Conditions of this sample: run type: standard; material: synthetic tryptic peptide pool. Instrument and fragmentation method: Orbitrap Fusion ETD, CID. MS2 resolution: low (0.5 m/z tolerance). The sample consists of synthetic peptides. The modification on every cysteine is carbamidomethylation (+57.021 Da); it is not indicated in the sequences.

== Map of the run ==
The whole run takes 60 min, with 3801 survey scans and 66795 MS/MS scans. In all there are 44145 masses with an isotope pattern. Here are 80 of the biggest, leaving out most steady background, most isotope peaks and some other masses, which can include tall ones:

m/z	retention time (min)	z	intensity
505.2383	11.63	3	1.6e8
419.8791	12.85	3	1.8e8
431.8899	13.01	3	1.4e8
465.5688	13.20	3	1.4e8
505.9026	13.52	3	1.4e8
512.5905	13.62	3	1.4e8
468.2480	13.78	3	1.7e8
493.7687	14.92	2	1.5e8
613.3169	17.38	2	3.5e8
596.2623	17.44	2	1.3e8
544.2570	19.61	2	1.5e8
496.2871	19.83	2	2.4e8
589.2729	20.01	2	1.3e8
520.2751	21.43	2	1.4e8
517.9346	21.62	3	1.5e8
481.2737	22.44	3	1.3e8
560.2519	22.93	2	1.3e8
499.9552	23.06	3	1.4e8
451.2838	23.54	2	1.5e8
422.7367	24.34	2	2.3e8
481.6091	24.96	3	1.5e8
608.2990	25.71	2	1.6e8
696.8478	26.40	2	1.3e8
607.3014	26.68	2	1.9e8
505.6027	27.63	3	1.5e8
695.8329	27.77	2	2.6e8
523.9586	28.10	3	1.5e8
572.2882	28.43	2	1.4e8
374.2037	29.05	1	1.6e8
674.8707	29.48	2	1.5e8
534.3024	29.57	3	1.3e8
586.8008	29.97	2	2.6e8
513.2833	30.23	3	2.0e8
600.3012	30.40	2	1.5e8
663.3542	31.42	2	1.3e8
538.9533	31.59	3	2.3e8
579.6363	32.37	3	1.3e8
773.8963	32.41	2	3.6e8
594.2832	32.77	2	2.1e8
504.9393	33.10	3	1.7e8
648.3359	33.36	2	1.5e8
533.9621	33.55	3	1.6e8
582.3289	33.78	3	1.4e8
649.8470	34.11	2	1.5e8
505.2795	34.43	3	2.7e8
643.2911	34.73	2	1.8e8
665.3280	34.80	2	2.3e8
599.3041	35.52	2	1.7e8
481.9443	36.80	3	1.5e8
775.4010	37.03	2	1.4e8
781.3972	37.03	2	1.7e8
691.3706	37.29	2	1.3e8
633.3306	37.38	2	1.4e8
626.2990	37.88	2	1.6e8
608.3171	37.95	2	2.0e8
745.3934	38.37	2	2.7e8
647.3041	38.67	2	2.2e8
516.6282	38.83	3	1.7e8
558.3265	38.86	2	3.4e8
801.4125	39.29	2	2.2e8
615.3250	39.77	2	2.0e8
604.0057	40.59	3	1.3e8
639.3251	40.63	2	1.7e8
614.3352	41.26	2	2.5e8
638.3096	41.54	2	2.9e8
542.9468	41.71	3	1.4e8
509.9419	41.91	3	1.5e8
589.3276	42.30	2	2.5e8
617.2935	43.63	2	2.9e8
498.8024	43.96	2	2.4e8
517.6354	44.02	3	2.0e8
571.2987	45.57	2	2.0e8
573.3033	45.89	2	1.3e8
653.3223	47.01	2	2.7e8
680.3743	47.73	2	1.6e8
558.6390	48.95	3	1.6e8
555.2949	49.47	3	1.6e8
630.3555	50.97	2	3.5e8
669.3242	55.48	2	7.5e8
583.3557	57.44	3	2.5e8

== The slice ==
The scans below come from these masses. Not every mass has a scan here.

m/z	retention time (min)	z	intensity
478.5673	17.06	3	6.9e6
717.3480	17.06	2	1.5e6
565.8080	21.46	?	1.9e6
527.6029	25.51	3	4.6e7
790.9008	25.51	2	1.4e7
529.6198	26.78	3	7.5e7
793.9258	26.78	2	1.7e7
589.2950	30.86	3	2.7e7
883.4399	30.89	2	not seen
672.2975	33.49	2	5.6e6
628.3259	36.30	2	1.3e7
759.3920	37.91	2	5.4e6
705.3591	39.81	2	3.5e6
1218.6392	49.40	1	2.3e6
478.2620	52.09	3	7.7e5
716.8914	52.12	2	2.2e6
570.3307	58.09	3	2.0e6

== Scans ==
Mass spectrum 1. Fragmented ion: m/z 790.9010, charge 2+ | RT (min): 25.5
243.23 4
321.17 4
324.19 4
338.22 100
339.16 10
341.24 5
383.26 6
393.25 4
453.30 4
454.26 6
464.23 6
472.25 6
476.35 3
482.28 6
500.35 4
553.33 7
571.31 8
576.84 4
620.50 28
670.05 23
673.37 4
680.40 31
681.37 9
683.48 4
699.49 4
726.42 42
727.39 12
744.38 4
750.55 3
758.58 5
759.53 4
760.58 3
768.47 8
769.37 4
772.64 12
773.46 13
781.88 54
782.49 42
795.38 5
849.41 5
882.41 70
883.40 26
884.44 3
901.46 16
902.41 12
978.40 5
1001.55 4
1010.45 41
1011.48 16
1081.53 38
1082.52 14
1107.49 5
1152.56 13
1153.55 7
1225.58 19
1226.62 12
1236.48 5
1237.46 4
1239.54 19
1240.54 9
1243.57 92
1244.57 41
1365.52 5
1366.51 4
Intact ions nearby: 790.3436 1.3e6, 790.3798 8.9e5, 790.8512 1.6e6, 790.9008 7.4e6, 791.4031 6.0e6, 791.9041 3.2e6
Explained peaks: 338.22 is y2; 453.30 is y3; 680.40 is y5; 795.38 is y6; 882.41 is y7; 1010.45 is y8; 1081.53 is y9; 1152.56 is y10; 576.84 is y10^2+; 1239.54 is y11; 620.50 is y11^2+; 670.05 is y12^2+; 726.42 is y13^2+; 243.23 is b2; 500.35 is b5; 571.31 is b6; 699.49 is b7; 901.46 is b9; 1243.57 is b12; 321.17 is y2-NH3; 324.19 is b3-H2O; 482.28 is b5-H2O; 553.33 is b6-H2O; 768.47 is b8-H2O; 1225.58 is b12-H2O; 472.25 is a5; 781.88 is prec-H2O^2+; 883.40 is y7 iso1; 902.41 is b9 iso1; 1011.48 is y8 iso1; 1082.52 is y9 iso1; 1153.55 is y10 iso1; 1240.54 is y11 iso1; 1244.57 is b12 iso1
Rank 1: ELVSAAKSDNLDYR
Probability: 0.99

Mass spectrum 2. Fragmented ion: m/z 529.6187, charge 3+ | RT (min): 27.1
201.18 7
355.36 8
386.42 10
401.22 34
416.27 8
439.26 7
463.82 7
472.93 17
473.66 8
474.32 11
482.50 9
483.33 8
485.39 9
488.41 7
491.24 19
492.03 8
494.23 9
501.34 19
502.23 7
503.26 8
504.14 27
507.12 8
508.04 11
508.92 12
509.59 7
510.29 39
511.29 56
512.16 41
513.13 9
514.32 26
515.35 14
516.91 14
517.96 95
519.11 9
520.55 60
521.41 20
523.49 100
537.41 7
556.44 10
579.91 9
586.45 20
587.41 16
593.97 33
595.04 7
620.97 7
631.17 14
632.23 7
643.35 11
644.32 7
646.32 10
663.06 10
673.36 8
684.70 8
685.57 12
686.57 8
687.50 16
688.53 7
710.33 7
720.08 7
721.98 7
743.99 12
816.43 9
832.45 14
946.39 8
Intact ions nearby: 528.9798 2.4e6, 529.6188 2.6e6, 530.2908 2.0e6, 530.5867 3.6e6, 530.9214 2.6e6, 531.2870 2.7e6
Explained peaks: 401.22 is y3; 201.18 is y3^2+; 514.32 is y4; 643.35 is y5; 386.42 is y6^2+; 501.34 is y8^2+; 721.98 is y12^2+; 586.45 is b6; 687.50 is b7; 816.43 is b8; 472.93 is b9^2+; 537.41 is b10^2+; 593.97 is b11^2+; 463.82 is b9-H2O^2+; 523.49 is prec-H2O^3+; 688.53 is b7 iso1
Rank 1: GSSKLITEQELPER
Probability: 0.99

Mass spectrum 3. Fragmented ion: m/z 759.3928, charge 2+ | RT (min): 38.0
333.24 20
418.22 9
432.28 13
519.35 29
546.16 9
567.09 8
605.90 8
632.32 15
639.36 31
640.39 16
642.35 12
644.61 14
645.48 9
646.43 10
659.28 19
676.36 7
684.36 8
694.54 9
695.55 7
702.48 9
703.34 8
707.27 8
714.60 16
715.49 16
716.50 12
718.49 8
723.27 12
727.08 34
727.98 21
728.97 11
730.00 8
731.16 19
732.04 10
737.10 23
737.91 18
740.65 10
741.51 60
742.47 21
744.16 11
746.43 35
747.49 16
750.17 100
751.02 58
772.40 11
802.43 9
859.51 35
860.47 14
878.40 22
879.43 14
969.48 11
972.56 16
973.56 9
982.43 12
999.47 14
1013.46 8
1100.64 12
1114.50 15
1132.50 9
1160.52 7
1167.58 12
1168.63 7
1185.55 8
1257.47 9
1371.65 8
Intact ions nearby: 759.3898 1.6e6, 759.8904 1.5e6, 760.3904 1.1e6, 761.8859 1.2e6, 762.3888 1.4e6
Explained peaks: 333.24 is y3; 432.28 is y4; 519.35 is y5; 632.32 is y6; 746.43 is y7; 859.51 is y8; 972.56 is y9; 1100.64 is y10; 418.22 is b3; 546.16 is b4; 659.28 is b5; 772.40 is b6; 999.47 is b8; 1185.55 is b10; 642.35 is b5-NH3; 982.43 is b8-NH3; 1167.58 is b10-H2O; 750.17 is prec-H2O^2+; 747.49 is y7 iso1; 860.47 is y8 iso1; 973.56 is y9 iso1
Rank 1: CEQQLLNLSVSAR
Probability: 0.99

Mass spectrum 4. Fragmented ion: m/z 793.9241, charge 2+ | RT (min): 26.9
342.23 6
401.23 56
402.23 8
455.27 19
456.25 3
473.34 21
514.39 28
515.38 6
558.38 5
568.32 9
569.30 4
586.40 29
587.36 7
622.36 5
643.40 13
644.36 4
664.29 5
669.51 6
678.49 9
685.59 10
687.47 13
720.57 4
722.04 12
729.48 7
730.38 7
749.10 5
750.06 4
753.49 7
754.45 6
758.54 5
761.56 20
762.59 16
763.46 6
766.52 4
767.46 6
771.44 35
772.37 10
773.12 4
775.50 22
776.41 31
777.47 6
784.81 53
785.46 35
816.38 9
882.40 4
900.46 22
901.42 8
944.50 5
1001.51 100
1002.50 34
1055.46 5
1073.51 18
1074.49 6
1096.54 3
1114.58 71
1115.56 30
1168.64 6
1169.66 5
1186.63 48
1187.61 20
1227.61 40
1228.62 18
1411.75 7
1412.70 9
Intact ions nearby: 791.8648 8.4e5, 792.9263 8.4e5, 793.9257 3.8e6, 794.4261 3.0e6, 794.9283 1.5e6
Same neutral mass as scan 2, at another charge and at about the same time. Recurring here: scan 2's b6, b7, b8, y3, y4, y5 and y12^2+.
Explained peaks: 401.23 is y3; 514.39 is y4; 643.40 is y5; 771.44 is y6; 900.46 is y7; 1001.51 is y8; 1114.58 is y9; 1227.61 is y10; 678.49 is y11^2+; 722.04 is y12^2+; 473.34 is b5; 586.40 is b6; 687.47 is b7; 816.38 is b8; 944.50 is b9; 1073.51 is b10; 1186.63 is b11; 1412.70 is b13; 753.49 is y6-H2O; 882.40 is y7-H2O; 1096.54 is y9-H2O; 342.23 is b4-H2O; 455.27 is b5-H2O; 568.32 is b6-H2O; 1055.46 is b10-H2O; 1168.64 is b11-H2O; 558.38 is a6; 784.81 is prec-H2O^2+; 402.23 is y3 iso1; 515.38 is y4 iso1; 587.36 is b6 iso1; 644.36 is y5 iso1; 772.37 is y6 iso1; 901.42 is y7 iso1; 1002.50 is y8 iso1; 1074.49 is b10 iso1; 1115.56 is y9 iso1; 1187.61 is b11 iso1; 1228.62 is y10 iso1
Rank 1: GSSKLITEQELPER
Probability: 0.99

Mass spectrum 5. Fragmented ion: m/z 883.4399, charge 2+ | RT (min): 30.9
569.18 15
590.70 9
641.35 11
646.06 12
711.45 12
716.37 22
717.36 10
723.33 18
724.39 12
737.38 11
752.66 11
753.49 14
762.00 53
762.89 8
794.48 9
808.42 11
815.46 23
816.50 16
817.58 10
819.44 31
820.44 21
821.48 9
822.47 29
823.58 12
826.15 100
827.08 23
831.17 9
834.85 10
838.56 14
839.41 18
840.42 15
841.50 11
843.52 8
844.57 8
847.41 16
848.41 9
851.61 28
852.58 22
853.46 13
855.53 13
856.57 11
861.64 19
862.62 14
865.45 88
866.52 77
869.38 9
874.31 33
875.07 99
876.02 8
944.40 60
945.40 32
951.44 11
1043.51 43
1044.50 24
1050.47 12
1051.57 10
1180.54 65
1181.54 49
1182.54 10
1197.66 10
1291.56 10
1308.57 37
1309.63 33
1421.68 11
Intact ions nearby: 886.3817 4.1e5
Explained peaks: 569.18 is y4; 716.37 is y5; 815.46 is y6; 944.40 is y7; 1043.51 is y8; 1180.54 is y9; 1308.57 is y10; 1421.68 is y11; 711.45 is y11^2+; 762.00 is y12^2+; 826.15 is y13^2+; 723.33 is b6; 822.47 is b7; 951.44 is b8; 1050.47 is b9; 1197.66 is b10; 1291.56 is y10-NH3; 794.48 is a7; 874.31 is prec-H2O^2+; 717.36 is y5 iso1; 816.50 is y6 iso1; 823.58 is b7 iso1; 945.40 is y7 iso1; 1044.50 is y8 iso1; 1181.54 is y9 iso1; 1309.63 is y10 iso1
Rank 1: DKTIQHVEVFCYAR
Probability: 0.99

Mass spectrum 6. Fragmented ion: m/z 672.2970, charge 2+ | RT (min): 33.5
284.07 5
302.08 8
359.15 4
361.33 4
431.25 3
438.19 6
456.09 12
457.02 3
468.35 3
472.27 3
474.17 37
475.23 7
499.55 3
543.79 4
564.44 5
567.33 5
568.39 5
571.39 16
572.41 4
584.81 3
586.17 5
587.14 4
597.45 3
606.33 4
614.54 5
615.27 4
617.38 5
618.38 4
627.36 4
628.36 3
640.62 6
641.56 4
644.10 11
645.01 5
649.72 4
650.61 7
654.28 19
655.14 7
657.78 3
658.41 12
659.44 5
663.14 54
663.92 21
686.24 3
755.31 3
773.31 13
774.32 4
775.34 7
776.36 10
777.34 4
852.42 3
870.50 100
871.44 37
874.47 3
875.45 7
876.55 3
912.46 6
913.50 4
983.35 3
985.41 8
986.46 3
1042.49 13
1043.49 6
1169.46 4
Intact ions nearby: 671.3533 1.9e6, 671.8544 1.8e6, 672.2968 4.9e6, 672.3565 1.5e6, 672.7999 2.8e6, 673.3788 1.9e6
Explained peaks: 361.33 is y2; 571.39 is y4; 658.41 is y5; 870.50 is y7; 985.41 is y8; 1042.49 is y9; 302.08 is b3; 359.15 is b4; 474.17 is b5; 686.24 is b7; 773.31 is b8; 983.35 is b10; 1169.46 is b11; 284.07 is b3-H2O; 456.09 is b5-H2O; 755.31 is b8-H2O; 663.14 is prec-H2O^2+; 457.02 is b5-H2O iso1; 475.23 is b5 iso1; 572.41 is y4 iso1; 659.44 is y5 iso1; 774.32 is b8 iso1; 871.44 is y7 iso1; 986.46 is y8 iso1; 1043.49 is y9 iso1
Rank 1: DGEGDPDSPLWR
Probability: 0.99

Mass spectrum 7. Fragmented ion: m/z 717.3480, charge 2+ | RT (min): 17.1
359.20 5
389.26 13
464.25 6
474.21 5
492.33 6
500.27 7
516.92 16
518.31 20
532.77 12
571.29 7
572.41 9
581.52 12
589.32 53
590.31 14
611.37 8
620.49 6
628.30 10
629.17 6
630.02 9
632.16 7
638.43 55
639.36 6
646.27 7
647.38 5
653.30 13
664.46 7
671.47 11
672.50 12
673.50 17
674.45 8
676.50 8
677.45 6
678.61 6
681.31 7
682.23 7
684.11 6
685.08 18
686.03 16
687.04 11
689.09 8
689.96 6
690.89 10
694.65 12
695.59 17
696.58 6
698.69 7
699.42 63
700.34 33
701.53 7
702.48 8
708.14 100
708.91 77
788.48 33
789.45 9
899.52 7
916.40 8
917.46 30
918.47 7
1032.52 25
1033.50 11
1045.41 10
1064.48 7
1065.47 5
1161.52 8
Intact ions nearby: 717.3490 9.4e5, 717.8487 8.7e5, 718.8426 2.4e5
Explained peaks: 389.26 is y3; 518.31 is y4; 589.32 is y5; 359.20 is y6^2+; 788.48 is y7; 917.46 is y8; 1032.52 is y9; 516.92 is y9^2+; 1161.52 is y10; 581.52 is y10^2+; 638.43 is y11^2+; 646.27 is b6; 916.40 is b9; 1045.41 is b10; 571.29 is y5-H2O; 899.52 is y8-H2O; 628.30 is b6-H2O; 572.41 is y10-H2O^2+ or y5-NH3; 708.14 is prec-H2O^2+; 590.31 is y5 iso1; 789.45 is y7 iso1; 918.47 is y8 iso1; 1033.50 is y9 iso1
Rank 1: SANEDEAKAETIR
Probability: 0.99

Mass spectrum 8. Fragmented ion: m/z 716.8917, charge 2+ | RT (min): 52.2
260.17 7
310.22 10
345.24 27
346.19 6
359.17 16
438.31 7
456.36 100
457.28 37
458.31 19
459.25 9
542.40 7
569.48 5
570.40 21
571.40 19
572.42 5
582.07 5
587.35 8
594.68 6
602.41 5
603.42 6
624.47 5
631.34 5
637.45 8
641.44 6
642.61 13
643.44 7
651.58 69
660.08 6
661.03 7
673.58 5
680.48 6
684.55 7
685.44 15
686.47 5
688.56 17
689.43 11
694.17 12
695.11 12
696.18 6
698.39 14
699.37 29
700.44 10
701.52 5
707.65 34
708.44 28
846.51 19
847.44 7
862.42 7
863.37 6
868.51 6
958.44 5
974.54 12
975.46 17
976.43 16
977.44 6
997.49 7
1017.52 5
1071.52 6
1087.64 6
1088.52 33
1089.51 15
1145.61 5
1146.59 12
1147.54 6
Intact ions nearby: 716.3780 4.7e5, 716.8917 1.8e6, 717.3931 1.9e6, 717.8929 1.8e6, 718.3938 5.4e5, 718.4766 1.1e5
Explained peaks: 345.24 is y3; 458.31 is y4; 571.40 is y5; 699.37 is y6; 846.51 is y7; 974.54 is y8; 1087.64 is y9; 624.47 is y10^2+; 688.56 is y12^2+; 587.35 is b6; 862.42 is b8; 975.46 is b9; 1088.52 is b10; 1145.61 is b11; 651.58 is b12^2+; 958.44 is b9-NH3; 1071.52 is b10-NH3; 707.65 is prec-H2O^2+; 572.42 is y5 iso1; 700.44 is y6 iso1; 847.44 is y7 iso1; 1089.51 is b10 iso1
Rank 1: GGACLQFQLLGRL
Probability: 0.99

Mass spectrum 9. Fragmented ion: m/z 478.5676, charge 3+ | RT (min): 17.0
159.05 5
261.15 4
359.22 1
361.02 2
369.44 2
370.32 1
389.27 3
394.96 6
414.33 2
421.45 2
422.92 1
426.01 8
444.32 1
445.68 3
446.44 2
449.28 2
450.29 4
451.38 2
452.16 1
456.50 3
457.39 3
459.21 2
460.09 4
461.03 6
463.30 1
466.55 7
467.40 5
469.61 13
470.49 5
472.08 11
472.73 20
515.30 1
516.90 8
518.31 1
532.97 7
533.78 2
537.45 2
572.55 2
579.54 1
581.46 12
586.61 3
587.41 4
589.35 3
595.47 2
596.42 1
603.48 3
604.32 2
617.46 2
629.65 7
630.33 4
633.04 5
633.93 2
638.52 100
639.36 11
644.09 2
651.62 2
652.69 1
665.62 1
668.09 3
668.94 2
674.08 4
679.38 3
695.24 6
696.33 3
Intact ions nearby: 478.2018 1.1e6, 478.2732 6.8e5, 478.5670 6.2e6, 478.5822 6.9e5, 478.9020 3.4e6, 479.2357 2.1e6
Same neutral mass as scan 7, in a different charge state and at about the same time. Shared peaks include scan 7's y3, y5, y9^2+, y10^2+ and y11^2+.
Explained peaks: 389.27 is y3; 589.35 is y5; 394.96 is y7^2+; 516.90 is y9^2+; 581.46 is y10^2+; 638.52 is y11^2+; 426.01 is y11^3+; 674.08 is y12^2+; 159.05 is b2; 472.73 is prec-H2O^3+
Rank 1: SANEDEAKAETIR
Probability: 0.99

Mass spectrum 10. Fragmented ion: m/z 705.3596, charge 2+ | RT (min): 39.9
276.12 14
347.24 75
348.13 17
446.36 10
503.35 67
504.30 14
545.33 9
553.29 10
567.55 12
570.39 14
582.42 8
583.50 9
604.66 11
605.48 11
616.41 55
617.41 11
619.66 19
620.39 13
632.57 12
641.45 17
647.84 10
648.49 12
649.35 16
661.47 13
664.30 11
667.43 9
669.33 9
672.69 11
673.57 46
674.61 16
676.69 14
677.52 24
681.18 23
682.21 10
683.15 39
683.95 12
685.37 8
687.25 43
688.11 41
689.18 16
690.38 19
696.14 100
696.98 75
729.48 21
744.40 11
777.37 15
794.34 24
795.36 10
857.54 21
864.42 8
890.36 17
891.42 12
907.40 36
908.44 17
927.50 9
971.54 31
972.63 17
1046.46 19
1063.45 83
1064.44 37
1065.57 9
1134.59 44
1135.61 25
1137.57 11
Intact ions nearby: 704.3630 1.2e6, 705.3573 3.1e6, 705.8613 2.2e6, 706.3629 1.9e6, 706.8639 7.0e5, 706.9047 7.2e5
Explained peaks: 347.24 is y3; 446.36 is y4; 503.35 is y5; 616.41 is y6; 729.48 is y7; 857.54 is y8; 971.54 is y9; 1134.59 is y10; 647.84 is y11^2+; 276.12 is b2; 553.29 is b4; 681.18 is b5; 794.34 is b6; 907.40 is b7; 1063.45 is b9; 777.37 is b6-NH3; 890.36 is b7-NH3; 1046.46 is b9-NH3; 696.14 is prec-H2O^2+; 504.30 is y5 iso1; 617.41 is y6 iso1; 682.21 is b5 iso1; 795.36 is b6 iso1; 891.42 is b7-NH3 iso1; 908.44 is b7 iso1; 972.63 is y9 iso1; 1064.44 is b9 iso1; 1135.61 is y10 iso1
Rank 1: DCYNQIIGVSIK
Probability: 0.99

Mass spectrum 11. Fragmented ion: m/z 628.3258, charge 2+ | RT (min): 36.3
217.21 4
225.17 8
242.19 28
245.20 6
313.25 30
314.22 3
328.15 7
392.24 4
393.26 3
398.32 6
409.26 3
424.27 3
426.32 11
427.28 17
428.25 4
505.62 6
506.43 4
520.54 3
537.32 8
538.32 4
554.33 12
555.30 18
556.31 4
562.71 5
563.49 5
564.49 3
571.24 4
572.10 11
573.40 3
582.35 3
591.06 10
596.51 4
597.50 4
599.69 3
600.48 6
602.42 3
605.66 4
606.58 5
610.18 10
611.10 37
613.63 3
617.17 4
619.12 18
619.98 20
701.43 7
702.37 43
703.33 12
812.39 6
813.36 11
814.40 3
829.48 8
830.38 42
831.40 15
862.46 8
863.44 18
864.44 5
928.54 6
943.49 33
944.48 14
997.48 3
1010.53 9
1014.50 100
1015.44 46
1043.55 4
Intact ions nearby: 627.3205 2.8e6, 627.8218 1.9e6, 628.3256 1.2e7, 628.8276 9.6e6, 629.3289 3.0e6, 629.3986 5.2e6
Explained peaks: 328.15 is y3; 427.28 is y4; 555.30 is y5; 702.37 is y6; 830.38 is y7; 943.49 is y8; 1014.50 is y9; 572.10 is y10^2+; 242.19 is b2; 313.25 is b3; 426.32 is b4; 554.33 is b5; 701.43 is b6; 829.48 is b7; 928.54 is b8; 1043.55 is b9; 591.06 is b10^2+; 813.36 is y7-NH3; 997.48 is y9-NH3; 225.17 is b2-NH3; 398.32 is a4; 537.32 is b5-NH3 or y5-H2O; 619.12 is prec-H2O^2+; 428.25 is y4 iso1; 556.31 is y5 iso1; 703.33 is y6 iso1; 814.40 is y7-NH3 iso1; 831.40 is y7 iso1; 944.48 is y8 iso1; 1015.44 is y9 iso1
Rank 1: LQALQFQVDHG
Probability: 0.99

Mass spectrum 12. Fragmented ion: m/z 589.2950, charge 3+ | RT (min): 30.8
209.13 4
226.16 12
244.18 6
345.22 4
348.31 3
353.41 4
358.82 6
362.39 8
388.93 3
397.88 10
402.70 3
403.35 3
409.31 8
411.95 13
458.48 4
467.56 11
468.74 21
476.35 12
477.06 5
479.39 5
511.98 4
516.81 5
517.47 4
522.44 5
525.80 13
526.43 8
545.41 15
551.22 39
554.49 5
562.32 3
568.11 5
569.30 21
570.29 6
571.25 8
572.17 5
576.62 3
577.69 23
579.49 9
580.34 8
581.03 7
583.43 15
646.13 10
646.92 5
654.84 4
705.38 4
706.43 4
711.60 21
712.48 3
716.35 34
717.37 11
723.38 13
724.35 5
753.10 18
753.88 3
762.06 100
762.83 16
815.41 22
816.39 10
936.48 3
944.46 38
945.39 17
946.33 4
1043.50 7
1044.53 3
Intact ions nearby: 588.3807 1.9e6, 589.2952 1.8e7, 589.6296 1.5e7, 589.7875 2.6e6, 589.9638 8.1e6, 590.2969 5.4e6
Same neutral mass as scan 5, in a different charge state and at about the same time. Shared peaks include scan 5's b6, y4, y5, y6, y7, y8, y11^2+ and y12^2+.
Explained peaks: 409.31 is y3; 569.30 is y4; 716.35 is y5; 358.82 is y5^2+; 815.41 is y6; 944.46 is y7; 1043.50 is y8; 522.44 is y8^2+; 654.84 is y10^2+; 711.60 is y11^2+; 762.06 is y12^2+; 244.18 is b2; 345.22 is b3; 723.38 is b6; 411.95 is b7^2+; 476.35 is b8^2+; 525.80 is b9^2+; 753.10 is y12-H2O^2+; 226.16 is b2-H2O; 705.38 is b6-H2O; 516.81 is b9-H2O^2+; 551.22 is y4-H2O or y13^3+; 583.43 is prec-H2O^3+; 570.29 is y4 iso1; 717.37 is y5 iso1; 724.35 is b6 iso1; 816.39 is y6 iso1; 945.39 is y7 iso1; 1044.53 is y8 iso1
Rank 1: DKTIQHVEVFCYAR
Probability: 0.99

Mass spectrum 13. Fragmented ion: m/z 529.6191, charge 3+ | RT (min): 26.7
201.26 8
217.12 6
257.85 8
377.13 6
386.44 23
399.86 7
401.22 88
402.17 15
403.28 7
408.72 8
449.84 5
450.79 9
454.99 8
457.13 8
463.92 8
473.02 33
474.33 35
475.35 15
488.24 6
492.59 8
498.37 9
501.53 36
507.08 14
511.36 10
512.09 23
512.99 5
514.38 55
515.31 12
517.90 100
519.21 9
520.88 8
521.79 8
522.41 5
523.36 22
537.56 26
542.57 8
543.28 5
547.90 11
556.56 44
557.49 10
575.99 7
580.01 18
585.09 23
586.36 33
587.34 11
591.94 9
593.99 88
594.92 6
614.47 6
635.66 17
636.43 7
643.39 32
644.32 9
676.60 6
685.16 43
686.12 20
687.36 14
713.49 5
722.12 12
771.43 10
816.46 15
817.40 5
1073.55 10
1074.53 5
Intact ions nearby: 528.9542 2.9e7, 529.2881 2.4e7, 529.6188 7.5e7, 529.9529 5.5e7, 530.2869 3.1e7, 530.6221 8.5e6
Same precursor as scan 2 and at about the same time. Shared peaks include that scan's b11^2+, y3, y3^2+, y4, y5, y6^2+, y8^2+ and y12^2+.
Explained peaks: 401.22 is y3; 201.26 is y3^2+; 514.38 is y4; 257.85 is y4^2+; 643.39 is y5; 771.43 is y6; 386.44 is y6^2+; 450.79 is y7^2+; 501.53 is y8^2+; 614.47 is y10^2+; 722.12 is y12^2+; 586.36 is b6; 816.46 is b8; 408.72 is b8^2+; 473.02 is b9^2+; 1073.55 is b10; 537.56 is b10^2+; 593.99 is b11^2+; 399.86 is b8-H2O^2+; 463.92 is b9-H2O^2+; 402.17 is y3 iso1; 515.31 is y4 iso1; 587.34 is b6 iso1; 644.32 is y5 iso1; 817.40 is b8 iso1; 1074.53 is b10 iso1
Rank 1: GSSKLITEQELPER
Probability: 0.99

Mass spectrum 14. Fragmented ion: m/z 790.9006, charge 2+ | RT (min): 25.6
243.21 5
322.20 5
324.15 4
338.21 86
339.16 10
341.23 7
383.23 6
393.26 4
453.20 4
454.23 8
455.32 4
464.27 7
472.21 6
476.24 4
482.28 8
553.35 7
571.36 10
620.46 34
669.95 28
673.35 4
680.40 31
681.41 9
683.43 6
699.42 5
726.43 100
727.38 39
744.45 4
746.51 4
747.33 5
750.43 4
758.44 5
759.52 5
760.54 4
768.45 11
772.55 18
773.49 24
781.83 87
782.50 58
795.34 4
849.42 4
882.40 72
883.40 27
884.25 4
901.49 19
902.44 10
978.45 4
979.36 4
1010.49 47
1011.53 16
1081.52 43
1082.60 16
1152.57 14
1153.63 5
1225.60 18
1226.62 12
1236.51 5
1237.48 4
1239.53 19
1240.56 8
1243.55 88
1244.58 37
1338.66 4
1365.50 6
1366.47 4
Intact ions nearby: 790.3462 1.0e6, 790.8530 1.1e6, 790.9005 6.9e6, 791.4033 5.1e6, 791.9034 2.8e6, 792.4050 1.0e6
Same precursor as scan 1 and at about the same time. The peaks in common include scan 1's y7, y8, y9, y10, y11, y11^2+, y12^2+ and y13^2+.
Explained peaks: 338.21 is y2; 453.20 is y3; 680.40 is y5; 795.34 is y6; 882.40 is y7; 1010.49 is y8; 1081.52 is y9; 1152.57 is y10; 1239.53 is y11; 620.46 is y11^2+; 1338.66 is y12; 669.95 is y12^2+; 726.43 is y13^2+; 243.21 is b2; 571.36 is b6; 699.42 is b7; 901.49 is b9; 1243.55 is b12; 324.15 is b3-H2O; 482.28 is b5-H2O; 553.35 is b6-H2O; 768.45 is b8-H2O; 1225.60 is b12-H2O; 472.21 is a5; 758.44 is a8; 781.83 is prec-H2O^2+; 883.40 is y7 iso1; 902.44 is b9 iso1; 1011.53 is y8 iso1; 1082.60 is y9 iso1; 1153.63 is y10 iso1; 1240.56 is y11 iso1; 1244.58 is b12 iso1
Rank 1: ELVSAAKSDNLDYR
Probability: 0.99

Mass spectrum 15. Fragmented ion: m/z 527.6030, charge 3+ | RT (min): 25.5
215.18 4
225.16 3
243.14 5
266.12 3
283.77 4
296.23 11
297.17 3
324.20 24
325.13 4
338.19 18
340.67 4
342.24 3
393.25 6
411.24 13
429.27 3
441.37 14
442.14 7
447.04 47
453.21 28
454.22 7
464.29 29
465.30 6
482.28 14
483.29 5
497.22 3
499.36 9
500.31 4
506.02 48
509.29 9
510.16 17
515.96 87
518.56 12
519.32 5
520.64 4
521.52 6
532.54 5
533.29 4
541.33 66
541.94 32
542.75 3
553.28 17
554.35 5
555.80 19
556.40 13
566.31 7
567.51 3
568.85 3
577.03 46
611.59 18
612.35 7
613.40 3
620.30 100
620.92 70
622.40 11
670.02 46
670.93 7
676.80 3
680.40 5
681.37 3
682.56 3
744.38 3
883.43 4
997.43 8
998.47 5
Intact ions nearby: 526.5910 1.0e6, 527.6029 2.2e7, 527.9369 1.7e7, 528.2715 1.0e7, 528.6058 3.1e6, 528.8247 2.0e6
Same neutral mass as scan 1, at another charge and at about the same time. Shared peaks include scan 1's b2, y2, y3, y5, y10^2+, y11^2+ and y12^2+.
Explained peaks: 338.19 is y2; 453.21 is y3; 566.31 is y4; 680.40 is y5; 506.02 is y8^2+; 541.33 is y9^2+; 577.03 is y10^2+; 620.30 is y11^2+; 670.02 is y12^2+; 447.04 is y12^3+; 243.14 is b2; 342.24 is b3; 429.27 is b4; 622.40 is b12^2+; 225.16 is b2-H2O; 324.20 is b3-H2O; 411.24 is b4-H2O; 482.28 is b5-H2O; 553.28 is b6-H2O; 883.43 is b9-H2O; 997.43 is b10-H2O; 499.36 is b10-H2O^2+; 555.80 is b11-H2O^2+; 454.22 is y3 iso1; 483.29 is b5-H2O iso1; 554.35 is b6-H2O iso1; 998.47 is b10-H2O iso1
Rank 1: ELVSAAKSDNLDYR
Probability: 0.99

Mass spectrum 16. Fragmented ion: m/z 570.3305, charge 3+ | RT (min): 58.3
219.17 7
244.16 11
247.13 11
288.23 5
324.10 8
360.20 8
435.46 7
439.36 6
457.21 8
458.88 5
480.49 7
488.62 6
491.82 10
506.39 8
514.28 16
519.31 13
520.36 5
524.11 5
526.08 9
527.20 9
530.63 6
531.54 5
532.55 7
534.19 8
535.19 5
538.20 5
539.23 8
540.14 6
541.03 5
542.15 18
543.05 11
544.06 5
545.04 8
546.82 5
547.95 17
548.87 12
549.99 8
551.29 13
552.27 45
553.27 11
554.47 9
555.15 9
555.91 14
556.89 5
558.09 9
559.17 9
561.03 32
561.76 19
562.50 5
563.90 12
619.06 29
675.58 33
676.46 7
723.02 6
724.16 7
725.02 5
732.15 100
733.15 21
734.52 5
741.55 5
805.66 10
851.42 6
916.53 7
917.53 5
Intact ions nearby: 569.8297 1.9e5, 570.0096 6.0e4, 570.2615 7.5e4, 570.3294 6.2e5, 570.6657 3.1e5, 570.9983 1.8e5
Explained peaks: 519.31 is y4; 619.06 is y10^2+; 675.58 is y11^2+; 732.15 is y12^2+; 805.66 is y13^2+; 247.13 is b2; 360.20 is b3; 539.23 is b9^2+; 219.17 is a2; 520.36 is y4 iso1
Rank 1: VFLLSFIRTLESQR
Probability: 0.99

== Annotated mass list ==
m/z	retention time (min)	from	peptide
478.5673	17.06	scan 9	SANEDEAKAETIR
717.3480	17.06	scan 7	SANEDEAKAETIR
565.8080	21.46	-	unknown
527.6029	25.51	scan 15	ELVSAAKSDNLDYR
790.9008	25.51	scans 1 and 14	ELVSAAKSDNLDYR
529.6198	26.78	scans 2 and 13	GSSKLITEQELPER
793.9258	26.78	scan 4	GSSKLITEQELPER
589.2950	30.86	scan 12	DKTIQHVEVFCYAR
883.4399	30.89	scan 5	DKTIQHVEVFCYAR
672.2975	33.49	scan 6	DGEGDPDSPLWR
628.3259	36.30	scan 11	LQALQFQVDHG
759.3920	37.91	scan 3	CEQQLLNLSVSAR
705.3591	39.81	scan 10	DCYNQIIGVSIK
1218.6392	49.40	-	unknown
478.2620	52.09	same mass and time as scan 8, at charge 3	GGACLQFQLLGRL
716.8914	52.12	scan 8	GGACLQFQLLGRL
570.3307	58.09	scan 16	VFLLSFIRTLESQR